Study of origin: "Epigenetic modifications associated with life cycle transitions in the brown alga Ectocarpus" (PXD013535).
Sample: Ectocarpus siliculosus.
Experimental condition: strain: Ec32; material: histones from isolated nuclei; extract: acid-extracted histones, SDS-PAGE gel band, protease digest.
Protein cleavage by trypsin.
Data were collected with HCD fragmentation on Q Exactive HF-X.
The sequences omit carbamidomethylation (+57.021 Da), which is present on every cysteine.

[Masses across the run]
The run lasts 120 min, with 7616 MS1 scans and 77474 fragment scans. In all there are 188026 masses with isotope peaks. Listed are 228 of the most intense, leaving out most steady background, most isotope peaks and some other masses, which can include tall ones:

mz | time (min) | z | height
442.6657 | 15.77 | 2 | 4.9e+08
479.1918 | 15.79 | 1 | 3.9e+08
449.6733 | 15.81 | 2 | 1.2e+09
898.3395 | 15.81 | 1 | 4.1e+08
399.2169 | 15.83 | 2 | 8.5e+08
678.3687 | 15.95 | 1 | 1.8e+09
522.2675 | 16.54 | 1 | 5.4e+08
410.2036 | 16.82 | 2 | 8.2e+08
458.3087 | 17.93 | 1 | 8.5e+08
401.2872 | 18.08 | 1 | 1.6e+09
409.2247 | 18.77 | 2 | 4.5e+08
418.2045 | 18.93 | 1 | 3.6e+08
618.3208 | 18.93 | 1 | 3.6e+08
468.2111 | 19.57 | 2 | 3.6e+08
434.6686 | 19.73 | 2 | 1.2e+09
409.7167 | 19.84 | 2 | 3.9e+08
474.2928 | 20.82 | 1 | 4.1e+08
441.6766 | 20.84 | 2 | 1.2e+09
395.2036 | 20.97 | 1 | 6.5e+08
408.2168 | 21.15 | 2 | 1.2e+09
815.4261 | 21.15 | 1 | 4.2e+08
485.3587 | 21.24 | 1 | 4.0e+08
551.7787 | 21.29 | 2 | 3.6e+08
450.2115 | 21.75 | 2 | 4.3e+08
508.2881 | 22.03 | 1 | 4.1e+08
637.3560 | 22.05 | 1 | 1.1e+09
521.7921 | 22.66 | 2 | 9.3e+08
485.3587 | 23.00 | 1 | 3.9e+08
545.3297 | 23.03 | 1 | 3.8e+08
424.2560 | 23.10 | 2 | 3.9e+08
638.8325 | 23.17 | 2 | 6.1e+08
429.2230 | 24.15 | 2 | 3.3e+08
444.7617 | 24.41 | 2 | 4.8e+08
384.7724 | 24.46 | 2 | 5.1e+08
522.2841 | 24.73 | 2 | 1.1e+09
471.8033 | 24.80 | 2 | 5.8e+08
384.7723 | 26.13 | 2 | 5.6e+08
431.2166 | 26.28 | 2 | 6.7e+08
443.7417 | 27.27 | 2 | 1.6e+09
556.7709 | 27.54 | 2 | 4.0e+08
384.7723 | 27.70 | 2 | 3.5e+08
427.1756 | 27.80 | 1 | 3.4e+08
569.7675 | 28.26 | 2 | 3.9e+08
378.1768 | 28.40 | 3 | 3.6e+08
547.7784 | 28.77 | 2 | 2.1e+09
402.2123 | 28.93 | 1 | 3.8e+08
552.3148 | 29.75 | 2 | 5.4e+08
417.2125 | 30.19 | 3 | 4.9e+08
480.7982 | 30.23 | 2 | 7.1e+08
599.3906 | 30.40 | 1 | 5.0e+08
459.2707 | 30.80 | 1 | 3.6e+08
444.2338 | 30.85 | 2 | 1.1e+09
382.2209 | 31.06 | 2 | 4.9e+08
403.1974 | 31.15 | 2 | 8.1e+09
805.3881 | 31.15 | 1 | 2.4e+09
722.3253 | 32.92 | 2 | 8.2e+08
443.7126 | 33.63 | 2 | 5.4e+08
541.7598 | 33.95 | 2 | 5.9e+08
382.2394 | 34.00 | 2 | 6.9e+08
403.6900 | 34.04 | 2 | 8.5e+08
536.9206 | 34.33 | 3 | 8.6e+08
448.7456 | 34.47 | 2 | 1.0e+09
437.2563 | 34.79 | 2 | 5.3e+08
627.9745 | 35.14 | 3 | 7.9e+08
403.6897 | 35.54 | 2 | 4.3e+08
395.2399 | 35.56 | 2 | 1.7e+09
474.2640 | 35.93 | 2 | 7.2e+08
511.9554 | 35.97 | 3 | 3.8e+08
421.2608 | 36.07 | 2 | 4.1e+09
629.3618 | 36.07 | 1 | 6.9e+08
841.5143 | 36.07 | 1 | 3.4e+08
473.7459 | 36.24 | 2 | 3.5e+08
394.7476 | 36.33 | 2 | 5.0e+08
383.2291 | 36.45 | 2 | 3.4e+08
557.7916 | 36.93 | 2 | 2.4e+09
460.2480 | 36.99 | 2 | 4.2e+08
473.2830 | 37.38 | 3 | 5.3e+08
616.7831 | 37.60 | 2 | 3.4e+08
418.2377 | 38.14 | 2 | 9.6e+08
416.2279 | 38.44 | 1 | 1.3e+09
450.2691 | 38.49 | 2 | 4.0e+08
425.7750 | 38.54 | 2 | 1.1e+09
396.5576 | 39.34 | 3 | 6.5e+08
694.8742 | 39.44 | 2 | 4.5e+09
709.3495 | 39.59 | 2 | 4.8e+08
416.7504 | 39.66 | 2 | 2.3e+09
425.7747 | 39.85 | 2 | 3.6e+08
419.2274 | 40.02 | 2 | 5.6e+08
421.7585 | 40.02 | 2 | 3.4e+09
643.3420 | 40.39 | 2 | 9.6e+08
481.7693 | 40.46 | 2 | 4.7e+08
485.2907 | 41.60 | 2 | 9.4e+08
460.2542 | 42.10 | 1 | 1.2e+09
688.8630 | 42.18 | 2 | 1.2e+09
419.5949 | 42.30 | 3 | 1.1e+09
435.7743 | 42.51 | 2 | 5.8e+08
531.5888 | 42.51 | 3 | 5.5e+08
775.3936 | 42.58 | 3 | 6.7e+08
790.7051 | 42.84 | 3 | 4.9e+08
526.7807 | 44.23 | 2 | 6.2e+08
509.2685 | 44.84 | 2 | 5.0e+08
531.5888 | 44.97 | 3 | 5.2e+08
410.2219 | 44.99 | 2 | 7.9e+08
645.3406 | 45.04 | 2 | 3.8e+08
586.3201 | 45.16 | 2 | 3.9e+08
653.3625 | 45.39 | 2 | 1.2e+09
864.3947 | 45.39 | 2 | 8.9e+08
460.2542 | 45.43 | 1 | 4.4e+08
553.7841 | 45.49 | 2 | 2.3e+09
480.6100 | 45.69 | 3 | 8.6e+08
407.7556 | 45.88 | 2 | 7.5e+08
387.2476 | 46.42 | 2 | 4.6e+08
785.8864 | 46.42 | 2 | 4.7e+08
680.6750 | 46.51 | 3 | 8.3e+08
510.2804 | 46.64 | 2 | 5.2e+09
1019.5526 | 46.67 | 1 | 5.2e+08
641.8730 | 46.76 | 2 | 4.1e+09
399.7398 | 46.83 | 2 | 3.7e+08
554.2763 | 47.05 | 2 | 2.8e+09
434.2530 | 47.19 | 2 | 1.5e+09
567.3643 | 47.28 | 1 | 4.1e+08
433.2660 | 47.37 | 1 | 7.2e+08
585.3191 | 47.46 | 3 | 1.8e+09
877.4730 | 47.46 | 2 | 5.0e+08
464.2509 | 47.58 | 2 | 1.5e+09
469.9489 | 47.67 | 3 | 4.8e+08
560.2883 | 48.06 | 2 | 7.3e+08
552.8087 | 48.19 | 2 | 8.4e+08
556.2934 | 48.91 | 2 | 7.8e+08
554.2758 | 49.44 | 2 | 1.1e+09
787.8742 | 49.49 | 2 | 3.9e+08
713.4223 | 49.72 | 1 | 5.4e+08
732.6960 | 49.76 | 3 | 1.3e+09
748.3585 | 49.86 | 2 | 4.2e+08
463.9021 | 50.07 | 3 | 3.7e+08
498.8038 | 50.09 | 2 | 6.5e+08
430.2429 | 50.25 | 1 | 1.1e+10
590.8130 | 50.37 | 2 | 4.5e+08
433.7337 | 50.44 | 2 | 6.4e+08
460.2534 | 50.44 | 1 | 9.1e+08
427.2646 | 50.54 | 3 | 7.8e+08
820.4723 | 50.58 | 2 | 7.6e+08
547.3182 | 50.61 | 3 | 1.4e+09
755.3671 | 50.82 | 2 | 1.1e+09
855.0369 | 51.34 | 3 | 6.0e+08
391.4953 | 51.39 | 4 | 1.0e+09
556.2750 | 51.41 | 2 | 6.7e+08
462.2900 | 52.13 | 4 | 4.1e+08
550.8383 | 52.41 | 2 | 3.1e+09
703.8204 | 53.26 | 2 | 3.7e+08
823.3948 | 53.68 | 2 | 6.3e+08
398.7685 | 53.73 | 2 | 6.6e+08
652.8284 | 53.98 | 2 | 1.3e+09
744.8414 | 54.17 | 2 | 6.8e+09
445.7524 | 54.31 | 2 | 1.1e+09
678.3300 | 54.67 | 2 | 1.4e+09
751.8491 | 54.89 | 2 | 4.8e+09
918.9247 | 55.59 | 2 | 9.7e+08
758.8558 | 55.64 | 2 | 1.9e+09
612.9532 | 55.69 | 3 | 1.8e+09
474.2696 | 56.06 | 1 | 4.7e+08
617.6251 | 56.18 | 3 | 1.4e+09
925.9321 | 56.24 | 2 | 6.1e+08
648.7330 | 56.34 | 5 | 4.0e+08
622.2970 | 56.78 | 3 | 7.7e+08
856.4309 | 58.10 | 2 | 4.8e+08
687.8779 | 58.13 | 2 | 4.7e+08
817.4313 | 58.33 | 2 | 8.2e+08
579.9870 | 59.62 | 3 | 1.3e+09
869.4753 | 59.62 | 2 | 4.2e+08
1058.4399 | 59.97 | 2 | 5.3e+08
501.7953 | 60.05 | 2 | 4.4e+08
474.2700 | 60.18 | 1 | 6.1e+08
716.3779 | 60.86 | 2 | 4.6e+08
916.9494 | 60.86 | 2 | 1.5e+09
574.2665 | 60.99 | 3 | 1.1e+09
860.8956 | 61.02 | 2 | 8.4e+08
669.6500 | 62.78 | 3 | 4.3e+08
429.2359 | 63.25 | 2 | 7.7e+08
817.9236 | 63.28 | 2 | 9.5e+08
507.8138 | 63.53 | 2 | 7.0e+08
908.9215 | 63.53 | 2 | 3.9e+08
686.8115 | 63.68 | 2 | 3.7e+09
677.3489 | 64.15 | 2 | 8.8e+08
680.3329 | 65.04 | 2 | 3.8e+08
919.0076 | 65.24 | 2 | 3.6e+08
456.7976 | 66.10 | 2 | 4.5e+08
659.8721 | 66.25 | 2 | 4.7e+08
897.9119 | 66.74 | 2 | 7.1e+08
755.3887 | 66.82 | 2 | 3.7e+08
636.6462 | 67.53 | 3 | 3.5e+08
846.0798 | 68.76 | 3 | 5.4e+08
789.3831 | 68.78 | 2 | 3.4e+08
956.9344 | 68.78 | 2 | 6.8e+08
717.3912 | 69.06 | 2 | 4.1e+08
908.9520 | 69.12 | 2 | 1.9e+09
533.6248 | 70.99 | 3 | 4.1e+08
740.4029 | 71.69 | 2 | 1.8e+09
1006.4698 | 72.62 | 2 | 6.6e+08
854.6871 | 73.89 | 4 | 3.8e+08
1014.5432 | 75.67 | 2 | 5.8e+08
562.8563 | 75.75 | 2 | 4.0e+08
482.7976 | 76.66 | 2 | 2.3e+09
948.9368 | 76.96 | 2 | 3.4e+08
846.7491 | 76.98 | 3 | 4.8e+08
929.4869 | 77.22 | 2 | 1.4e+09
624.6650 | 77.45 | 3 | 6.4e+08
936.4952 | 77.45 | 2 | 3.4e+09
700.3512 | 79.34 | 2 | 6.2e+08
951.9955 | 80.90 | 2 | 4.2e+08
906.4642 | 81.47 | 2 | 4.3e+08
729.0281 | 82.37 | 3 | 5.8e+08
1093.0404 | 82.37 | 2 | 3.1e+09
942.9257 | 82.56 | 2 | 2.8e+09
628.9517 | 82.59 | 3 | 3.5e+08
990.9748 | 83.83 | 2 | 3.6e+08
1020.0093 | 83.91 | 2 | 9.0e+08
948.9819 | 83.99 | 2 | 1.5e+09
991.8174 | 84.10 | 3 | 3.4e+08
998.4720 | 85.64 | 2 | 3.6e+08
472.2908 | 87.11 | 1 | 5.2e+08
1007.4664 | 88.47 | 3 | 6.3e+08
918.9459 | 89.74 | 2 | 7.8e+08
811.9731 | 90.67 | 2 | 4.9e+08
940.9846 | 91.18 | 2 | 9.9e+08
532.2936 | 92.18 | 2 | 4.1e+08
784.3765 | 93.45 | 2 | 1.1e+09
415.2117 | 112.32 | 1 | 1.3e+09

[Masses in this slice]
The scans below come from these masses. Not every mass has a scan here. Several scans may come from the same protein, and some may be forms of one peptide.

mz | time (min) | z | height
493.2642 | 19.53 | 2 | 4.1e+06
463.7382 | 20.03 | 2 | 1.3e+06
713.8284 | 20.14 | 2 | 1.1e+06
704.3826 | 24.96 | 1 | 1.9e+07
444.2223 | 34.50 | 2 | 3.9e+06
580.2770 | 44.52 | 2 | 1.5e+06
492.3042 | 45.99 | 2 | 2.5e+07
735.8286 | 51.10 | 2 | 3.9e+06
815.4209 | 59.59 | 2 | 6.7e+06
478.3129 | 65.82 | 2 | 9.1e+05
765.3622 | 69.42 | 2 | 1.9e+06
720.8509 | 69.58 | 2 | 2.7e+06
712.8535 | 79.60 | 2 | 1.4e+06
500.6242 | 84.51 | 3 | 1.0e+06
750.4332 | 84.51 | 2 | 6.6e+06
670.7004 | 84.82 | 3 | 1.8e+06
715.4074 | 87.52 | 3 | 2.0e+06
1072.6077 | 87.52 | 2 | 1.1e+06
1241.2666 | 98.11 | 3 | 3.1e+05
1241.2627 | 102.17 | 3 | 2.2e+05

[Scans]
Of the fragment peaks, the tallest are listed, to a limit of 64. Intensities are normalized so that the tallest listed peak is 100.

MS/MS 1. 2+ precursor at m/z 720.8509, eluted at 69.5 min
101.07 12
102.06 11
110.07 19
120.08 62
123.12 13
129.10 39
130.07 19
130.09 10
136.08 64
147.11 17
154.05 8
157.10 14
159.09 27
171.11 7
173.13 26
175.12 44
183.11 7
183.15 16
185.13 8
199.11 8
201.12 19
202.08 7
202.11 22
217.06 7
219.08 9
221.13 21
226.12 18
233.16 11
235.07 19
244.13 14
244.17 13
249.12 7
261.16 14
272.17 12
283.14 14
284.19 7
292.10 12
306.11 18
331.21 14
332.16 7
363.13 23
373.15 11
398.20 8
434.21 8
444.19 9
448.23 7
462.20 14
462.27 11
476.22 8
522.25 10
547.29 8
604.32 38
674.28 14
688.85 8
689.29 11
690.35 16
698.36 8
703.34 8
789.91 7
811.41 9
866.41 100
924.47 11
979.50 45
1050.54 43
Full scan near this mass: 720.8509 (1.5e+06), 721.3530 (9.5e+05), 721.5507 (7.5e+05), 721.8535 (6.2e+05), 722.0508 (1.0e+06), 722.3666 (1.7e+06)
Ion assignments:
ion	m/z
y_1	175.12
y_3	331.21
y_5	604.32
y_7	866.41
y_8	979.50
y_9	1050.54
b_2	157.10
b_3	244.13
b_5	462.20
b_3-H2O	226.12
b_4-H2O	373.15
b_5-CH4SO	398.20
b_5-H2O	444.19
a_2	129.10
a_5	434.21
p-CH4SO^2	688.85
internal AI	185.13
internal SM[Oxidation]-H2O	217.06
internal M[Oxidation]A	219.08
internal IF-CO	233.16
internal SM[Oxidation]	235.07
internal IF	261.16
internal GSM[Oxidation]	292.10
internal SM[Oxidation]A	306.11
internal GSM[Oxidation]A	363.13
imm F	120.08
imm W	159.09
Leading candidate: VGSM[Oxidation]AIFDSWGVR
ID confidence: confident, 99%

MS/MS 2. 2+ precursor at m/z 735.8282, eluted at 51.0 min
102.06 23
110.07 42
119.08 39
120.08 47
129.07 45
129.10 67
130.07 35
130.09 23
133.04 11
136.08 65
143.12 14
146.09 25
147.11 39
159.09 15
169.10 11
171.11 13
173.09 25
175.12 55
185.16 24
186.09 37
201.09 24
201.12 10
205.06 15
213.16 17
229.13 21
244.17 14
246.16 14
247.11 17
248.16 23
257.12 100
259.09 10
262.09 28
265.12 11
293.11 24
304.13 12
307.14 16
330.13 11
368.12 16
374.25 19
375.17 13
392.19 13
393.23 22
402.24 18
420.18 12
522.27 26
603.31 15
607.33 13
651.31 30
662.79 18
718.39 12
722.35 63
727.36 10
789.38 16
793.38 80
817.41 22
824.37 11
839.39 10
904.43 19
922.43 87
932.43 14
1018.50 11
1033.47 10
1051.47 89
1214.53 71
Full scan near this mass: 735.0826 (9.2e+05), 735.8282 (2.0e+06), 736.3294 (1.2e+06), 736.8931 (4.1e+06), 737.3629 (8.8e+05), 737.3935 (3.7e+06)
Ion assignments:
ion	m/z
y_1	175.12
y_2	246.16
y_3	393.23
y_4	522.27
y_5	651.31
y_6	722.35
y_7	793.38
y_8	922.43
y_9	1051.47
y_10	1214.53
b_2	129.07
b_3	257.12
y_9-H2O	1033.47
y_11-H2O^2	662.79
a_3	229.13
internal EA-CO	173.09
internal GQ	186.09
internal EA	201.09
internal EE	259.09
internal YE-CO	265.12
internal YE	293.11
internal EEA	330.13
imm E	102.06
imm F	120.08
imm Y	136.08
Leading candidate: AGQYEEAAEEFAR
ID confidence: confident, 99%

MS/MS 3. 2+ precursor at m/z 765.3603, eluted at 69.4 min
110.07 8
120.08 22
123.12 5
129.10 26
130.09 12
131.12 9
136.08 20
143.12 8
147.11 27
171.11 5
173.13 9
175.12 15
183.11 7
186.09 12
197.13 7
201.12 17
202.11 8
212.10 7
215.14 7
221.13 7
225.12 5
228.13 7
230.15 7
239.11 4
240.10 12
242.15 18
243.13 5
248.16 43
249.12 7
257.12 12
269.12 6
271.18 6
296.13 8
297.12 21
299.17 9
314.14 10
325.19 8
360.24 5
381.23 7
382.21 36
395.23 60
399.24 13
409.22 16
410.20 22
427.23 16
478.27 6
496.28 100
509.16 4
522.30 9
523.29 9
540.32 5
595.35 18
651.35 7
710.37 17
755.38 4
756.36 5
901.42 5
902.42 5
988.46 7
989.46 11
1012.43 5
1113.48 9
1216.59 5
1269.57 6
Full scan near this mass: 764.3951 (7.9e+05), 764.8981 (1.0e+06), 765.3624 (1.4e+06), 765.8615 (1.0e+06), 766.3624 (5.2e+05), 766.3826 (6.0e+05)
Ion assignments: no assignments
Leading candidate: unassigned

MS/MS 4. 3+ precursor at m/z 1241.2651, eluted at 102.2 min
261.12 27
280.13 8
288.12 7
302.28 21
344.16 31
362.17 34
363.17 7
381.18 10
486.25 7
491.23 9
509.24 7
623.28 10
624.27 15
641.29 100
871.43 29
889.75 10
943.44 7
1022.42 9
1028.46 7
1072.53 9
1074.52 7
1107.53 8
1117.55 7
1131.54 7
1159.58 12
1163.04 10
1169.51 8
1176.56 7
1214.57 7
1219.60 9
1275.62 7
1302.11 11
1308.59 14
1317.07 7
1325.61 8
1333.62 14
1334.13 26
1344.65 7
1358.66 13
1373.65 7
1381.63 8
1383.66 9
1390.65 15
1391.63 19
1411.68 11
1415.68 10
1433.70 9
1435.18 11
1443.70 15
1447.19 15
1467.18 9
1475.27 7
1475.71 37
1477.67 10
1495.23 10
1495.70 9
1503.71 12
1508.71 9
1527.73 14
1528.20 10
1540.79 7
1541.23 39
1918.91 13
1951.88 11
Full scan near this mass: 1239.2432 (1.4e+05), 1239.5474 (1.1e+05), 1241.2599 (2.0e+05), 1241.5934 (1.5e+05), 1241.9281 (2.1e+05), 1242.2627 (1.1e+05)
Ion assignments:
ion	m/z
y_12^2	509.24
y_13	1074.52
y_14	1131.54
y_15^2	623.28
y_11-NH3	943.44
Leading candidate: SLSSFGLFGEQDQAAVPGGTLSVIDNGGGGGGGGERAGSR
ID confidence: tentative, 60%
Alternatives: something unlisted (tentative, 40%)

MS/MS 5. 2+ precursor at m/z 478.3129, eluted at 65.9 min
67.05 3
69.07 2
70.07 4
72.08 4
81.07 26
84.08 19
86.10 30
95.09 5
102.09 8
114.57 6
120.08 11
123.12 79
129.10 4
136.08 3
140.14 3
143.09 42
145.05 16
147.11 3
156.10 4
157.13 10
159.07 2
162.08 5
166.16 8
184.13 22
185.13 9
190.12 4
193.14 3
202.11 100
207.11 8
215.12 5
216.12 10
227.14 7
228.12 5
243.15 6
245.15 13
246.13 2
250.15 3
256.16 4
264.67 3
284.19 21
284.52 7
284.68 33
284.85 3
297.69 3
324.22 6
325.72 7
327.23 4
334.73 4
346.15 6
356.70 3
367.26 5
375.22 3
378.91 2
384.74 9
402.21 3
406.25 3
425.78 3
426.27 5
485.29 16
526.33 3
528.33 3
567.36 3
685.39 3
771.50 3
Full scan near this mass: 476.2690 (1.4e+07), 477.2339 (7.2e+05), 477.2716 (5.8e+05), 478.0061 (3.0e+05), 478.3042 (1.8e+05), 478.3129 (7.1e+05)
Ion assignments: no assignments
Leading candidate: no confident match

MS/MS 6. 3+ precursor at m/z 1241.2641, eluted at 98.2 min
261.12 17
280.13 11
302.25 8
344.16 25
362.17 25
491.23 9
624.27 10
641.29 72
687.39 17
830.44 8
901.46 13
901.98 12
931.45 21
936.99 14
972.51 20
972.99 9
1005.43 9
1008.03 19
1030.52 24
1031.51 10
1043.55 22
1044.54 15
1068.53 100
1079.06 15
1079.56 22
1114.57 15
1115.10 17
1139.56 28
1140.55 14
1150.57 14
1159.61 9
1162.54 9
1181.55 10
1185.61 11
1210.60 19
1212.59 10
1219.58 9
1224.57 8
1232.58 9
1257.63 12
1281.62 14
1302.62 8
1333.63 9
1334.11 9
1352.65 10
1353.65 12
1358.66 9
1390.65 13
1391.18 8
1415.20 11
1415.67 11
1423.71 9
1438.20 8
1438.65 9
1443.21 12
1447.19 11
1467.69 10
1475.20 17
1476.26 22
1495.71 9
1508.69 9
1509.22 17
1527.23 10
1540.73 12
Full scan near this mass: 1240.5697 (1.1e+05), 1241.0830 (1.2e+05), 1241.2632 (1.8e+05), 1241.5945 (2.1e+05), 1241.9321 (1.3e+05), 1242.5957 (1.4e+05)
Ion assignments: no assignments
Leading candidate: unknown

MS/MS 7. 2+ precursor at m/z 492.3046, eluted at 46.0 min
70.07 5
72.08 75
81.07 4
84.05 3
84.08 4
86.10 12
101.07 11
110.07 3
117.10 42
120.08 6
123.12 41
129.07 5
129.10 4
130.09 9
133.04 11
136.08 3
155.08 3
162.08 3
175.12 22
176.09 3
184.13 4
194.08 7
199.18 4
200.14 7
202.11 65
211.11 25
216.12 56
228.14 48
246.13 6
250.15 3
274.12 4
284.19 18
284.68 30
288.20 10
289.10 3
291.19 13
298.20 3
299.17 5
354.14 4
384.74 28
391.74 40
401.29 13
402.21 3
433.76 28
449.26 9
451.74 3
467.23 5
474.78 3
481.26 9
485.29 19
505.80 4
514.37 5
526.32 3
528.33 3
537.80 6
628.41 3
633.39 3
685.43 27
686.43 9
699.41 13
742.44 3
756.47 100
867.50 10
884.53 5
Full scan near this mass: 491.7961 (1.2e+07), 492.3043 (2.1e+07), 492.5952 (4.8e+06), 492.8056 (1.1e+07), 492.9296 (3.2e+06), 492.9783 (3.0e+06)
Ion assignments:
ion	m/z
y_1	175.12
y_2	288.20
y_3	401.29
y_4	514.37
y_5	628.41
y_6	685.43
y_7	756.47
y_8	884.53
b_2	228.14
b_3	299.17
y_8-NH3	867.50
b_2-NH3	211.11
a_2	200.14
imm V	72.08
imm L/I	86.10
imm Q	101.07
Leading candidate: VQAGNILIR
ID confidence: confident, 99%

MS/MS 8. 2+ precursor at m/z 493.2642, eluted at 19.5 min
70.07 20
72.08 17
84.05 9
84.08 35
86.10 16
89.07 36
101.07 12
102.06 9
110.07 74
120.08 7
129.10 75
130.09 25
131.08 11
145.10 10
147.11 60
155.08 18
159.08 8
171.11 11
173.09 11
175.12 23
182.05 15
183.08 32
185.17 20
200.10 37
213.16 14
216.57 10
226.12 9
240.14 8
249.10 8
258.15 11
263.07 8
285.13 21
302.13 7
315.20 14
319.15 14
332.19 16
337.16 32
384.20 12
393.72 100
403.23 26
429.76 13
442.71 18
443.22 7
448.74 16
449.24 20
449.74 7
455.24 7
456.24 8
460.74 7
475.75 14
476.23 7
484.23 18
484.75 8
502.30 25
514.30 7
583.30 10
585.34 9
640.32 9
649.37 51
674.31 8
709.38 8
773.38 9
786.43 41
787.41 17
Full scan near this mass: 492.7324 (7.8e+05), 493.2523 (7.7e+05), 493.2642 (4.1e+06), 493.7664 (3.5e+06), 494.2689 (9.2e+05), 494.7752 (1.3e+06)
Ion assignments:
ion	m/z
y_1	147.11
y_3	332.19
y_4	403.23
y_5	502.30
y_6	649.37
y_7	786.43
y_7^2	393.72
b_2	200.10
b_3	337.16
b_4	484.23
b_5	583.30
y_1-H2O	129.10
y_1-NH3	130.09
y_2-NH3	258.15
b_2-NH3	183.08
b_3-H2O	319.15
p-NH3^2	484.75
internal VA	171.11
internal HF	285.13
internal HFV	384.20
internal HFVA	455.24
imm V	72.08
imm Q-NH3	84.05
imm K-NH3	84.08
imm Q	101.07
imm H	110.07
imm F	120.08
Leading candidate: AQHFVAGQK
ID confidence: confident, 99%

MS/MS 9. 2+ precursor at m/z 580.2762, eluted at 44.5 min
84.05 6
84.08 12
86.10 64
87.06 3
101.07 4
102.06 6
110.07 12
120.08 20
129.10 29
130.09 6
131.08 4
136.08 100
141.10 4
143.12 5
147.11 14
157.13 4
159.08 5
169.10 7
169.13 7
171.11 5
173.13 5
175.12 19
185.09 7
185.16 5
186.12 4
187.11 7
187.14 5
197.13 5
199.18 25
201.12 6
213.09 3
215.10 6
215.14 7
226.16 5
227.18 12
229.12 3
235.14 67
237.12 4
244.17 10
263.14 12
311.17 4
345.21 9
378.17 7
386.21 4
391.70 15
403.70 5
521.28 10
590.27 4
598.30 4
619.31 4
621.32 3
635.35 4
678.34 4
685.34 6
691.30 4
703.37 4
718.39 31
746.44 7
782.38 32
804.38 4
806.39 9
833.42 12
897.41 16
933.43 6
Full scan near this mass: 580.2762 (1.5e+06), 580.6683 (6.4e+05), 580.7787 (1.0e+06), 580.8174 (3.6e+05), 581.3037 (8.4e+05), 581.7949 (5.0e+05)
Ion assignments:
ion	m/z
y_1	175.12
y_4	598.30
y_5	685.34
y_6	782.38
y_6^2	391.70
y_7	897.41
b_2	263.14
b_3	378.17
y_6-CH4SO	718.39
y_7-CH4SO	833.42
a_2	235.14
internal PS	185.09
internal VD-CO	187.11
internal DP	213.09
internal VD	215.10
imm L/I	86.10
imm Y	136.08
Leading candidate: YVDPSYM[Oxidation]IR
ID confidence: confident, 99%

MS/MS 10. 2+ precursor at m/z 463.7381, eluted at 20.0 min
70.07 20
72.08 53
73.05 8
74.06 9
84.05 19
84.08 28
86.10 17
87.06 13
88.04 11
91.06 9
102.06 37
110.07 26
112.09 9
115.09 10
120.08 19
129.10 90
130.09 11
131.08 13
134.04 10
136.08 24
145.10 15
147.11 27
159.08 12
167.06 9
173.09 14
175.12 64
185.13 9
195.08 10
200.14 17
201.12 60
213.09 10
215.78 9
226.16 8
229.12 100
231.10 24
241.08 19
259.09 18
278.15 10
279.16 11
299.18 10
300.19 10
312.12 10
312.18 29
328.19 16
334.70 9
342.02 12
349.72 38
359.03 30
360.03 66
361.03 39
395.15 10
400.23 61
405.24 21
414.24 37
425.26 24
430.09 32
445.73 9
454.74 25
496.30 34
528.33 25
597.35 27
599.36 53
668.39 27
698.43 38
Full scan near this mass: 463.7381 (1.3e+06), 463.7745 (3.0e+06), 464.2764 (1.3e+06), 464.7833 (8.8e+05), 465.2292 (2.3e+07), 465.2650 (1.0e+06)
Ion assignments:
ion	m/z
y_1	175.12
y_2	312.18
y_3	425.26
y_4	496.30
y_5	597.35
y_5^2	299.18
y_6	668.39
y_6^2	334.70
b_2	259.09
b_2-H2O	241.08
b_3-H2O	312.12
a_1	102.06
a_2	231.10
p-H2O^2	454.74
imm T	74.06
imm E-H2O	84.05
imm L/I	86.10
imm H	110.07
imm R-NH3	112.09
Leading candidate: EEATALHR
ID confidence: confident, 99%

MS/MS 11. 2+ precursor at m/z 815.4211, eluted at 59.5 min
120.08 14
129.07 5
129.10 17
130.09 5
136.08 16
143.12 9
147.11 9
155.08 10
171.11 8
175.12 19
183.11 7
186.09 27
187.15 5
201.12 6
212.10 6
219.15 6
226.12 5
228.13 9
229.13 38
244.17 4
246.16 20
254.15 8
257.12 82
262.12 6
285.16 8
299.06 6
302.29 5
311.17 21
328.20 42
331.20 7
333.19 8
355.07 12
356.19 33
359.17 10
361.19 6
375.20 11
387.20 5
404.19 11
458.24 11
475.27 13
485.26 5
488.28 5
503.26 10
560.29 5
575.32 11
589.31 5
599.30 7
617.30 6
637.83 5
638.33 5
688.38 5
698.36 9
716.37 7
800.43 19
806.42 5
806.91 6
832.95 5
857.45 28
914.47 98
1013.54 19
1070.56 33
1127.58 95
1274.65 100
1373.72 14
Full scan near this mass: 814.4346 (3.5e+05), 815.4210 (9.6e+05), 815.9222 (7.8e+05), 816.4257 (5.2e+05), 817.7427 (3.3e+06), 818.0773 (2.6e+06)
Ion assignments:
ion	m/z
y_1	175.12
y_2	246.16
y_3	375.20
y_4	488.28
y_5	575.32
y_7	800.43
y_8	857.45
y_9	914.47
y_10	1013.54
y_11	1070.56
y_12	1127.58
y_13	1274.65
y_13^2	637.83
y_14	1373.72
b_2	129.07
b_3	186.09
b_4	257.12
b_5	356.19
b_6	503.26
b_8	617.30
b_9	716.37
y_2-NH3	229.13
b_6-H2O	485.26
b_8-H2O	599.30
b_9-H2O	698.36
a_5	328.20
a_6	475.27
a_9	688.38
p-H2O^2	806.42
p-NH3^2	806.91
internal AV-CO	143.12
internal GP	155.08
internal AV	171.11
internal SL-H2O	183.11
internal SL	201.12
internal GGP	212.10
internal PQ	226.12
internal GAV	228.13
internal VGGP	311.17
internal VFGG	361.19
imm F	120.08
y_13^2 13C	638.33
Leading candidate: GAGAVFGGVGGPQSLEAR
ID confidence: confident, 99%

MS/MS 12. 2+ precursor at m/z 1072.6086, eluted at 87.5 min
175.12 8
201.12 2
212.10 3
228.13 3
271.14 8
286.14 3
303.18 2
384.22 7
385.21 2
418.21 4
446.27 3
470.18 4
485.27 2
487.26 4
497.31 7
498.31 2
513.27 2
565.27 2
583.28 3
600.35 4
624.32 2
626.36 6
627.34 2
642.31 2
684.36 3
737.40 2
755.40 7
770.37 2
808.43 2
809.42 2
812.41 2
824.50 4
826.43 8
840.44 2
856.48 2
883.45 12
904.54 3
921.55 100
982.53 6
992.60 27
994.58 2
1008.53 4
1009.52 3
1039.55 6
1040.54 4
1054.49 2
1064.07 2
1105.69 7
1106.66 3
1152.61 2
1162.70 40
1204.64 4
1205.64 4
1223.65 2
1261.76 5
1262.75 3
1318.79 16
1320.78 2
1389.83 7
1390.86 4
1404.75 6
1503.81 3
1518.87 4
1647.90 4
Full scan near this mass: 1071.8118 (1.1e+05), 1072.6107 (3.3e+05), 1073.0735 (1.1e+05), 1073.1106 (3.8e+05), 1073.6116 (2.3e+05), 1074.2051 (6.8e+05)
Ion assignments:
ion	m/z
y_1	175.12
y_4	446.27
y_8	824.50
y_9	921.55
y_10	992.60
y_11	1105.69
y_12	1162.70
y_13	1261.76
y_14	1318.79
y_15	1389.83
y_16	1518.87
y_17	1647.90
b_3	271.14
b_4	384.22
b_5	497.31
b_6	626.36
b_7	755.40
b_8	826.43
b_9	883.45
b_10	982.53
b_11	1039.55
b_12	1152.61
b_13	1223.65
y_9-NH3	904.54
b_8-H2O	808.43
b_8-NH3	809.42
b_13-H2O	1205.64
internal LS	201.12
internal AGV	228.13
Leading candidate: AAQLLEEAGVGLAPPPALSAIR
ID confidence: confident, 99%
Apparently also in the isolation window: GIDVQQVSLVINYDLPTNR, 2+, precursor 1072.57. Ions: b_3 286.14, b_4 385.21, y_4 487.26, b_5 513.27, y_5 600.35, y_10 1204.64, y_12 1404.75, y_13 1503.81

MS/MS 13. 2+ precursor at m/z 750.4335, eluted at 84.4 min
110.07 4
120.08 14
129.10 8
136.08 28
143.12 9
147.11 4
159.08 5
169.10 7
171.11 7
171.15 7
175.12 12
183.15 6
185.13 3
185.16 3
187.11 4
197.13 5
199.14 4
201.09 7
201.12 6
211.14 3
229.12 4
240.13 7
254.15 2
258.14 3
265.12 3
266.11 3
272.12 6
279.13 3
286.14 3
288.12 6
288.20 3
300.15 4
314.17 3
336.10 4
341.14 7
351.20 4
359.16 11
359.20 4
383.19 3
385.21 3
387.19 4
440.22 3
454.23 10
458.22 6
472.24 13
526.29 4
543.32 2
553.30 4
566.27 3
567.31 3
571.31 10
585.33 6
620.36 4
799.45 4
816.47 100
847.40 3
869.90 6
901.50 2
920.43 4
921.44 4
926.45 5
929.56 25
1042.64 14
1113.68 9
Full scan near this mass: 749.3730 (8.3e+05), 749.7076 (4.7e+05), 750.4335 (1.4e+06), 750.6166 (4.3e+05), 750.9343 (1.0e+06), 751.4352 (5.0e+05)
Ion assignments:
ion	m/z
y_1	175.12
y_2	288.20
y_5	620.36
y_7	816.47
y_8	929.56
y_9	1042.64
y_10	1113.68
b_2	187.11
b_3	258.14
b_4	387.19
b_5	458.22
b_6	571.31
y_7-NH3	799.45
b_2-H2O	169.10
b_3-H2O	240.13
b_5-H2O	440.22
b_6-H2O	553.30
internal SA	159.08
internal LP-CO	183.15
internal AL	185.13
internal PV	197.13
internal AE	201.09
internal LP	211.14
internal PVG	254.15
internal AEA	272.12
internal SAE	288.12
internal EAL	314.17
internal SAEA	359.16
internal AEAL	385.21
imm F	120.08
Leading candidate: VSAEALLPVGFQLR
ID confidence: confident, 99%

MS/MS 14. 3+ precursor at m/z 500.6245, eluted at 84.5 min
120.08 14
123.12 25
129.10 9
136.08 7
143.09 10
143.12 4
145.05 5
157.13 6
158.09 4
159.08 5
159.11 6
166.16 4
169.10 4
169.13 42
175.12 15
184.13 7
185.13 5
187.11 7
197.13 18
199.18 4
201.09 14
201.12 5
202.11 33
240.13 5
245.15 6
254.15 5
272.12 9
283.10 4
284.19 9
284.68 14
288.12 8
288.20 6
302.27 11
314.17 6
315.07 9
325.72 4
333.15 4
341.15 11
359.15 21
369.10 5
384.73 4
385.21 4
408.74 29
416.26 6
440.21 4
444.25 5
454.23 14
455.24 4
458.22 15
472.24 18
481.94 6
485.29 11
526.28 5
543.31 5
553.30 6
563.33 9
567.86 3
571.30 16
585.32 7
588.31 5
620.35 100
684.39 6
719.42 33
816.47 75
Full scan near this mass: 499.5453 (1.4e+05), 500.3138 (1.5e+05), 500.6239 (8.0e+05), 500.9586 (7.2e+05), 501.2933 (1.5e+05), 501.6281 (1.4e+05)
Same neutral mass as scan 13, in a different charge state and at about the same time. Shared peaks include that scan's b_2, b_5, b_6, y_1, y_2, y_5 and y_7.
Ion assignments:
ion	m/z
y_1	175.12
y_2	288.20
y_3	416.26
y_4	563.33
y_5	620.35
y_6	719.42
y_7	816.47
y_7^2	408.74
b_2	187.11
b_5	458.22
b_6	571.30
b_7	684.39
y_1-NH3	158.09
b_2-H2O	169.10
b_3-H2O	240.13
b_5-H2O	440.21
b_6-H2O	553.30
a_2	159.11
a_6	543.31
internal AL-CO	157.13
internal SA	159.08
internal PV-CO	169.13
internal AL	185.13
internal PV	197.13
internal AE	201.09
internal PVG	254.15
internal AEA	272.12
internal SAE	288.12
internal EAL	314.17
internal GFQ	333.15
internal SAEA	359.15
internal AEAL	385.21
imm F	120.08
Leading candidate: VSAEALLPVGFQLR
ID confidence: confident, 99%

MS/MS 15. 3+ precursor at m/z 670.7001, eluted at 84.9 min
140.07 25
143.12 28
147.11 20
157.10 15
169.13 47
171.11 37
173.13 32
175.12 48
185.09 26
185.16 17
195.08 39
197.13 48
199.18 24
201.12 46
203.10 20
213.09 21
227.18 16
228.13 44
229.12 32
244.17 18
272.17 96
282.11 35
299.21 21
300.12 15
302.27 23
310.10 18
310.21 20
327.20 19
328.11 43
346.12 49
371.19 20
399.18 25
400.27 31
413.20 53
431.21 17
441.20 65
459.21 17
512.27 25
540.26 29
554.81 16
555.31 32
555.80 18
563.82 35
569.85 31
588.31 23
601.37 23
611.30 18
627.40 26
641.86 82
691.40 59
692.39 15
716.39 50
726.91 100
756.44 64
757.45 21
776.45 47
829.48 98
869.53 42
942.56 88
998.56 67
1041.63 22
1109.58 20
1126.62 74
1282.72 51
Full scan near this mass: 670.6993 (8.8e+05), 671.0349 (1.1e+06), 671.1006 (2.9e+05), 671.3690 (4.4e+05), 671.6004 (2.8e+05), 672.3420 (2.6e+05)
Ion assignments:
ion	m/z
y_1	175.12
y_2	272.17
y_3	400.27
y_5	627.40
y_6	756.44
y_7	869.53
y_8	998.56
y_9	1126.62
y_9^2	563.82
y_11	1282.72
y_11^2	641.86
y_12^2	691.40
y_13^2	726.91
y_14^2	776.45
b_3	346.12
b_4	459.21
y_9-H2O^2	554.81
y_9-NH3^2	555.31
b_2-H2O	213.09
b_3-H2O	328.11
b_4-H2O	441.20
b_5-H2O	540.26
b_6-H2O	611.30
a_2	203.10
a_4	431.21
internal VA-CO	143.12
internal VG	157.10
internal VA	171.11
internal DL-CO	201.12
internal VQ	228.13
internal DL	229.12
internal VAVG	327.20
internal QEI	371.19
Leading candidate: ETDLVAVGVQEIENLKPR
ID confidence: confident, 99%
Apparently also in the isolation window: DSPVIIDELIAR, 2+, precursor 670.87. Ions: b_3 300.12, b_5 512.27, y_5 601.37, y_6 716.39, y_7 829.48, y_8 942.56, y_9 1041.63

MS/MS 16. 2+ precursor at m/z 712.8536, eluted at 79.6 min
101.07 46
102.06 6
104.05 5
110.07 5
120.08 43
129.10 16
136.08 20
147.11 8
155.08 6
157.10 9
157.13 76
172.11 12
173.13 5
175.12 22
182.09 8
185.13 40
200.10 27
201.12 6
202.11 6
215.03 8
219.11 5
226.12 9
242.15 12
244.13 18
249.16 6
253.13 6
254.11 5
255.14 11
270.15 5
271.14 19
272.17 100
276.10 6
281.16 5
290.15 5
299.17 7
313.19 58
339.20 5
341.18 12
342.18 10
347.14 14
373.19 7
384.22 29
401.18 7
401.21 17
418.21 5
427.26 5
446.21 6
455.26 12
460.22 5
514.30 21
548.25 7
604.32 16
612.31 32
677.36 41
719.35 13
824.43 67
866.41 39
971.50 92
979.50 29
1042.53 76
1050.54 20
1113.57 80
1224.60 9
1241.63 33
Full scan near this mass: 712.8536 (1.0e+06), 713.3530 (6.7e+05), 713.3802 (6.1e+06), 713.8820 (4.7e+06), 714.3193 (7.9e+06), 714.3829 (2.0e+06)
Against scan 1, this peptide measures about 15.99 Da lighter. Shared peaks include scan 1's b_2, b_3, y_1, y_5, y_7, y_8 and y_9. Moved by the same mass: that scan's b_5 to 446.21.
Ion assignments:
ion	m/z
y_1	175.12
y_5	604.32
y_6	719.35
y_7	866.41
y_8	979.50
y_9	1050.54
b_2	157.10
b_3	244.13
b_5	446.21
b_3-H2O	226.12
a_2	129.10
a_5	418.21
imm M	104.05
imm F	120.08
Leading candidate: VGSMAIFDSWGVR
ID confidence: confident, 99%

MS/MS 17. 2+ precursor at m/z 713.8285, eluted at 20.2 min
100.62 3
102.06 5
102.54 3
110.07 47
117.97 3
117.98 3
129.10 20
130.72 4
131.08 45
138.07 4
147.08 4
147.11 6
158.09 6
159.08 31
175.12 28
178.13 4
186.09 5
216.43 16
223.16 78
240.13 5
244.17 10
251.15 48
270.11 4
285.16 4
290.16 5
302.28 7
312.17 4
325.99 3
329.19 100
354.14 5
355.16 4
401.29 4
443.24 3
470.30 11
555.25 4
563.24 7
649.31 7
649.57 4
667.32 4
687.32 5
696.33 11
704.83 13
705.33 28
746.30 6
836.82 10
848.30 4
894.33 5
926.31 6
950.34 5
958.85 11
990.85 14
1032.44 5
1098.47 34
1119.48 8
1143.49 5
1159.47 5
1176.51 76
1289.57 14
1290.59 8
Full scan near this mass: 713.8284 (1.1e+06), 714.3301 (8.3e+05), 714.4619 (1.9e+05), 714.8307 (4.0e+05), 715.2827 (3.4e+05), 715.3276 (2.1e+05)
Ion assignments: no assignments
Leading candidate: no peptide assigned

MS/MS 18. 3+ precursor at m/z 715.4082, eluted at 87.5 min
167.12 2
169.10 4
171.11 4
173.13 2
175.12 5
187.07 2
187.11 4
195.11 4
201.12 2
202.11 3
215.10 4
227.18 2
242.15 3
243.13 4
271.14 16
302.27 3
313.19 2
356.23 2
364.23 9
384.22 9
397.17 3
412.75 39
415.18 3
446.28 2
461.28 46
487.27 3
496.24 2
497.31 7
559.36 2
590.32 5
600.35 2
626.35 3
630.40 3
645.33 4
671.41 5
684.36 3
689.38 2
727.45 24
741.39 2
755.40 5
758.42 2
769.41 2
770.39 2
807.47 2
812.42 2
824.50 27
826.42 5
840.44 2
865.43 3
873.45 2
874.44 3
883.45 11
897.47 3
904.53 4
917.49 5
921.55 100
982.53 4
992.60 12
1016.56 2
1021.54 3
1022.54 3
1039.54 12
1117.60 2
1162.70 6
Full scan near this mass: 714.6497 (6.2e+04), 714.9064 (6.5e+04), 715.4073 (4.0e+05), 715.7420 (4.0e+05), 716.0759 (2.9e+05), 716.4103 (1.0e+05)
Same neutral mass as scan 12, in a different charge state and at about the same time. Shared peaks include scan 12's b_10, b_11, y_1, y_4, y_8, y_9, y_10 and y_12.
Ion assignments:
ion	m/z
y_1	175.12
y_4	446.28
y_5	559.36
y_6	630.40
y_7	727.45
y_7^2	364.23
y_8	824.50
y_8^2	412.75
y_9	921.55
y_9^2	461.28
y_10	992.60
y_12	1162.70
b_3	271.14
b_4	384.22
b_5	497.31
b_6	626.35
b_7	755.40
b_8	826.42
b_9	883.45
b_10	982.53
b_11	1039.54
y_8-NH3	807.47
y_9-NH3	904.53
b_9-H2O	865.43
b_11-H2O	1021.54
internal PP-CO	167.12
internal AP	169.10
internal GL	171.11
internal LS-CO	173.13
internal PP	195.11
internal LS	201.12
internal LL	227.18
internal QL	242.15
internal LE	243.13
internal AQL	313.19
b_11-H2O 13C	1022.54
Leading candidate: AAQLLEEAGVGLAPPPALSAIR
ID confidence: confident, 99%

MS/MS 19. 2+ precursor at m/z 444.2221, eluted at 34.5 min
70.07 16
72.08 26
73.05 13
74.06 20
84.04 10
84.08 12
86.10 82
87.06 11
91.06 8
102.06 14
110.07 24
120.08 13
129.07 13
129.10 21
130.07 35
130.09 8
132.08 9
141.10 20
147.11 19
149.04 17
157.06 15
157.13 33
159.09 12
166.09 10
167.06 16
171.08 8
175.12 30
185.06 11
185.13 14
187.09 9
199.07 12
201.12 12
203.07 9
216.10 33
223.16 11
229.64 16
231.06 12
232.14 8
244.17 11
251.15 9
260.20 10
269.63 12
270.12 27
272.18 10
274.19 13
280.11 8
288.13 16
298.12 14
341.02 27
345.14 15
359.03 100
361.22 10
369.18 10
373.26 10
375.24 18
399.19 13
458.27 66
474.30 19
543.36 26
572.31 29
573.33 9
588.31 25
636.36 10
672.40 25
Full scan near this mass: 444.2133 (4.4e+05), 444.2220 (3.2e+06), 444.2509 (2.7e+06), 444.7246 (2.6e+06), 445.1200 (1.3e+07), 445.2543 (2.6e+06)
Ion assignments:
ion	m/z
y_1	175.12
y_2	274.19
y_3	361.22
y_4	458.27
y_4^2	229.64
y_5	572.31
b_2-H2O	298.12
a_1	102.06
a_2	288.13
imm P	70.07
imm V	72.08
imm E-H2O	84.04
imm N	87.06
imm W	159.09
Leading candidate: EWNPSVR
ID confidence: fairly confident, 85%
Alternatives: something unlisted (doubtful, 15%)

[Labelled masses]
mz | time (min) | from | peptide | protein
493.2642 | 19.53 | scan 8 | AQHFVAGQK | Rpl3
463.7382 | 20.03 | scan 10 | EEATALHR | Uncharacterized protein (D8LD29)
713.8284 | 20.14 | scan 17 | no label | -
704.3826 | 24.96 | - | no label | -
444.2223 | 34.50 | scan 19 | EWNPSVR | Rpl3
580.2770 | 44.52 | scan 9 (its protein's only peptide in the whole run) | YVDPSYM[Oxidation]IR | 6-phosphofructokinase (D7G166) (rests on one peptide)
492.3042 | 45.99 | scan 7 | VQAGNILIR | rpl27
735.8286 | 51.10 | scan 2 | AGQYEEAAEEFAR | Uncharacterized protein (D8LD29)
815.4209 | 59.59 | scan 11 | GAGAVFGGVGGPQSLEAR | Rpl3
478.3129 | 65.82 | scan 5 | no label | -
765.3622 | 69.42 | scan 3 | no label | -
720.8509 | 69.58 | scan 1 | VGSM[Oxidation]AIFDSWGVR | Rpl3
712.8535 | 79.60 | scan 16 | VGSMAIFDSWGVR | Rpl3
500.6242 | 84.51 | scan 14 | VSAEALLPVGFQLR | Rpl3
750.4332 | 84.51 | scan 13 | VSAEALLPVGFQLR | Rpl3
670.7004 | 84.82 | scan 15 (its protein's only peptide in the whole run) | ETDLVAVGVQEIENLKPR | Inositol polyphosphate-related phosphatase domain-containing protein (D8LNW0) (rests on one peptide)
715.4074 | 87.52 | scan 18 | AAQLLEEAGVGLAPPPALSAIR | Uncharacterized protein (D8LD29)
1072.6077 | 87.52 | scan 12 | AAQLLEEAGVGLAPPPALSAIR | Uncharacterized protein (D8LD29)
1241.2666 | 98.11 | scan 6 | no label | -
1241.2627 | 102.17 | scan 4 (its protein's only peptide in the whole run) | SLSSFGLFGEQDQAAVPGGTLSVIDNGGGGGGGGERAGSR (uncertain) | E3 ubiquitin-protein ligase Nedd-4, putative (D7FT64), if the peptide is right (rests on one peptide)

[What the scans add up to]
- Scans 1, 8, 11, 13, 14, 16 and 19: 5 peptides of Large ribosomal subunit protein uL3m (Rpl3, D8LR42). These scans cover residues 92-116, 125-137 and 200-222 of its 369 residues.
- Scans 2, 10, 12 and 18: 3 peptides of Uncharacterized protein (Esi_0113_0014, D8LD29). These scans cover residues 50-92 of its 438 residues.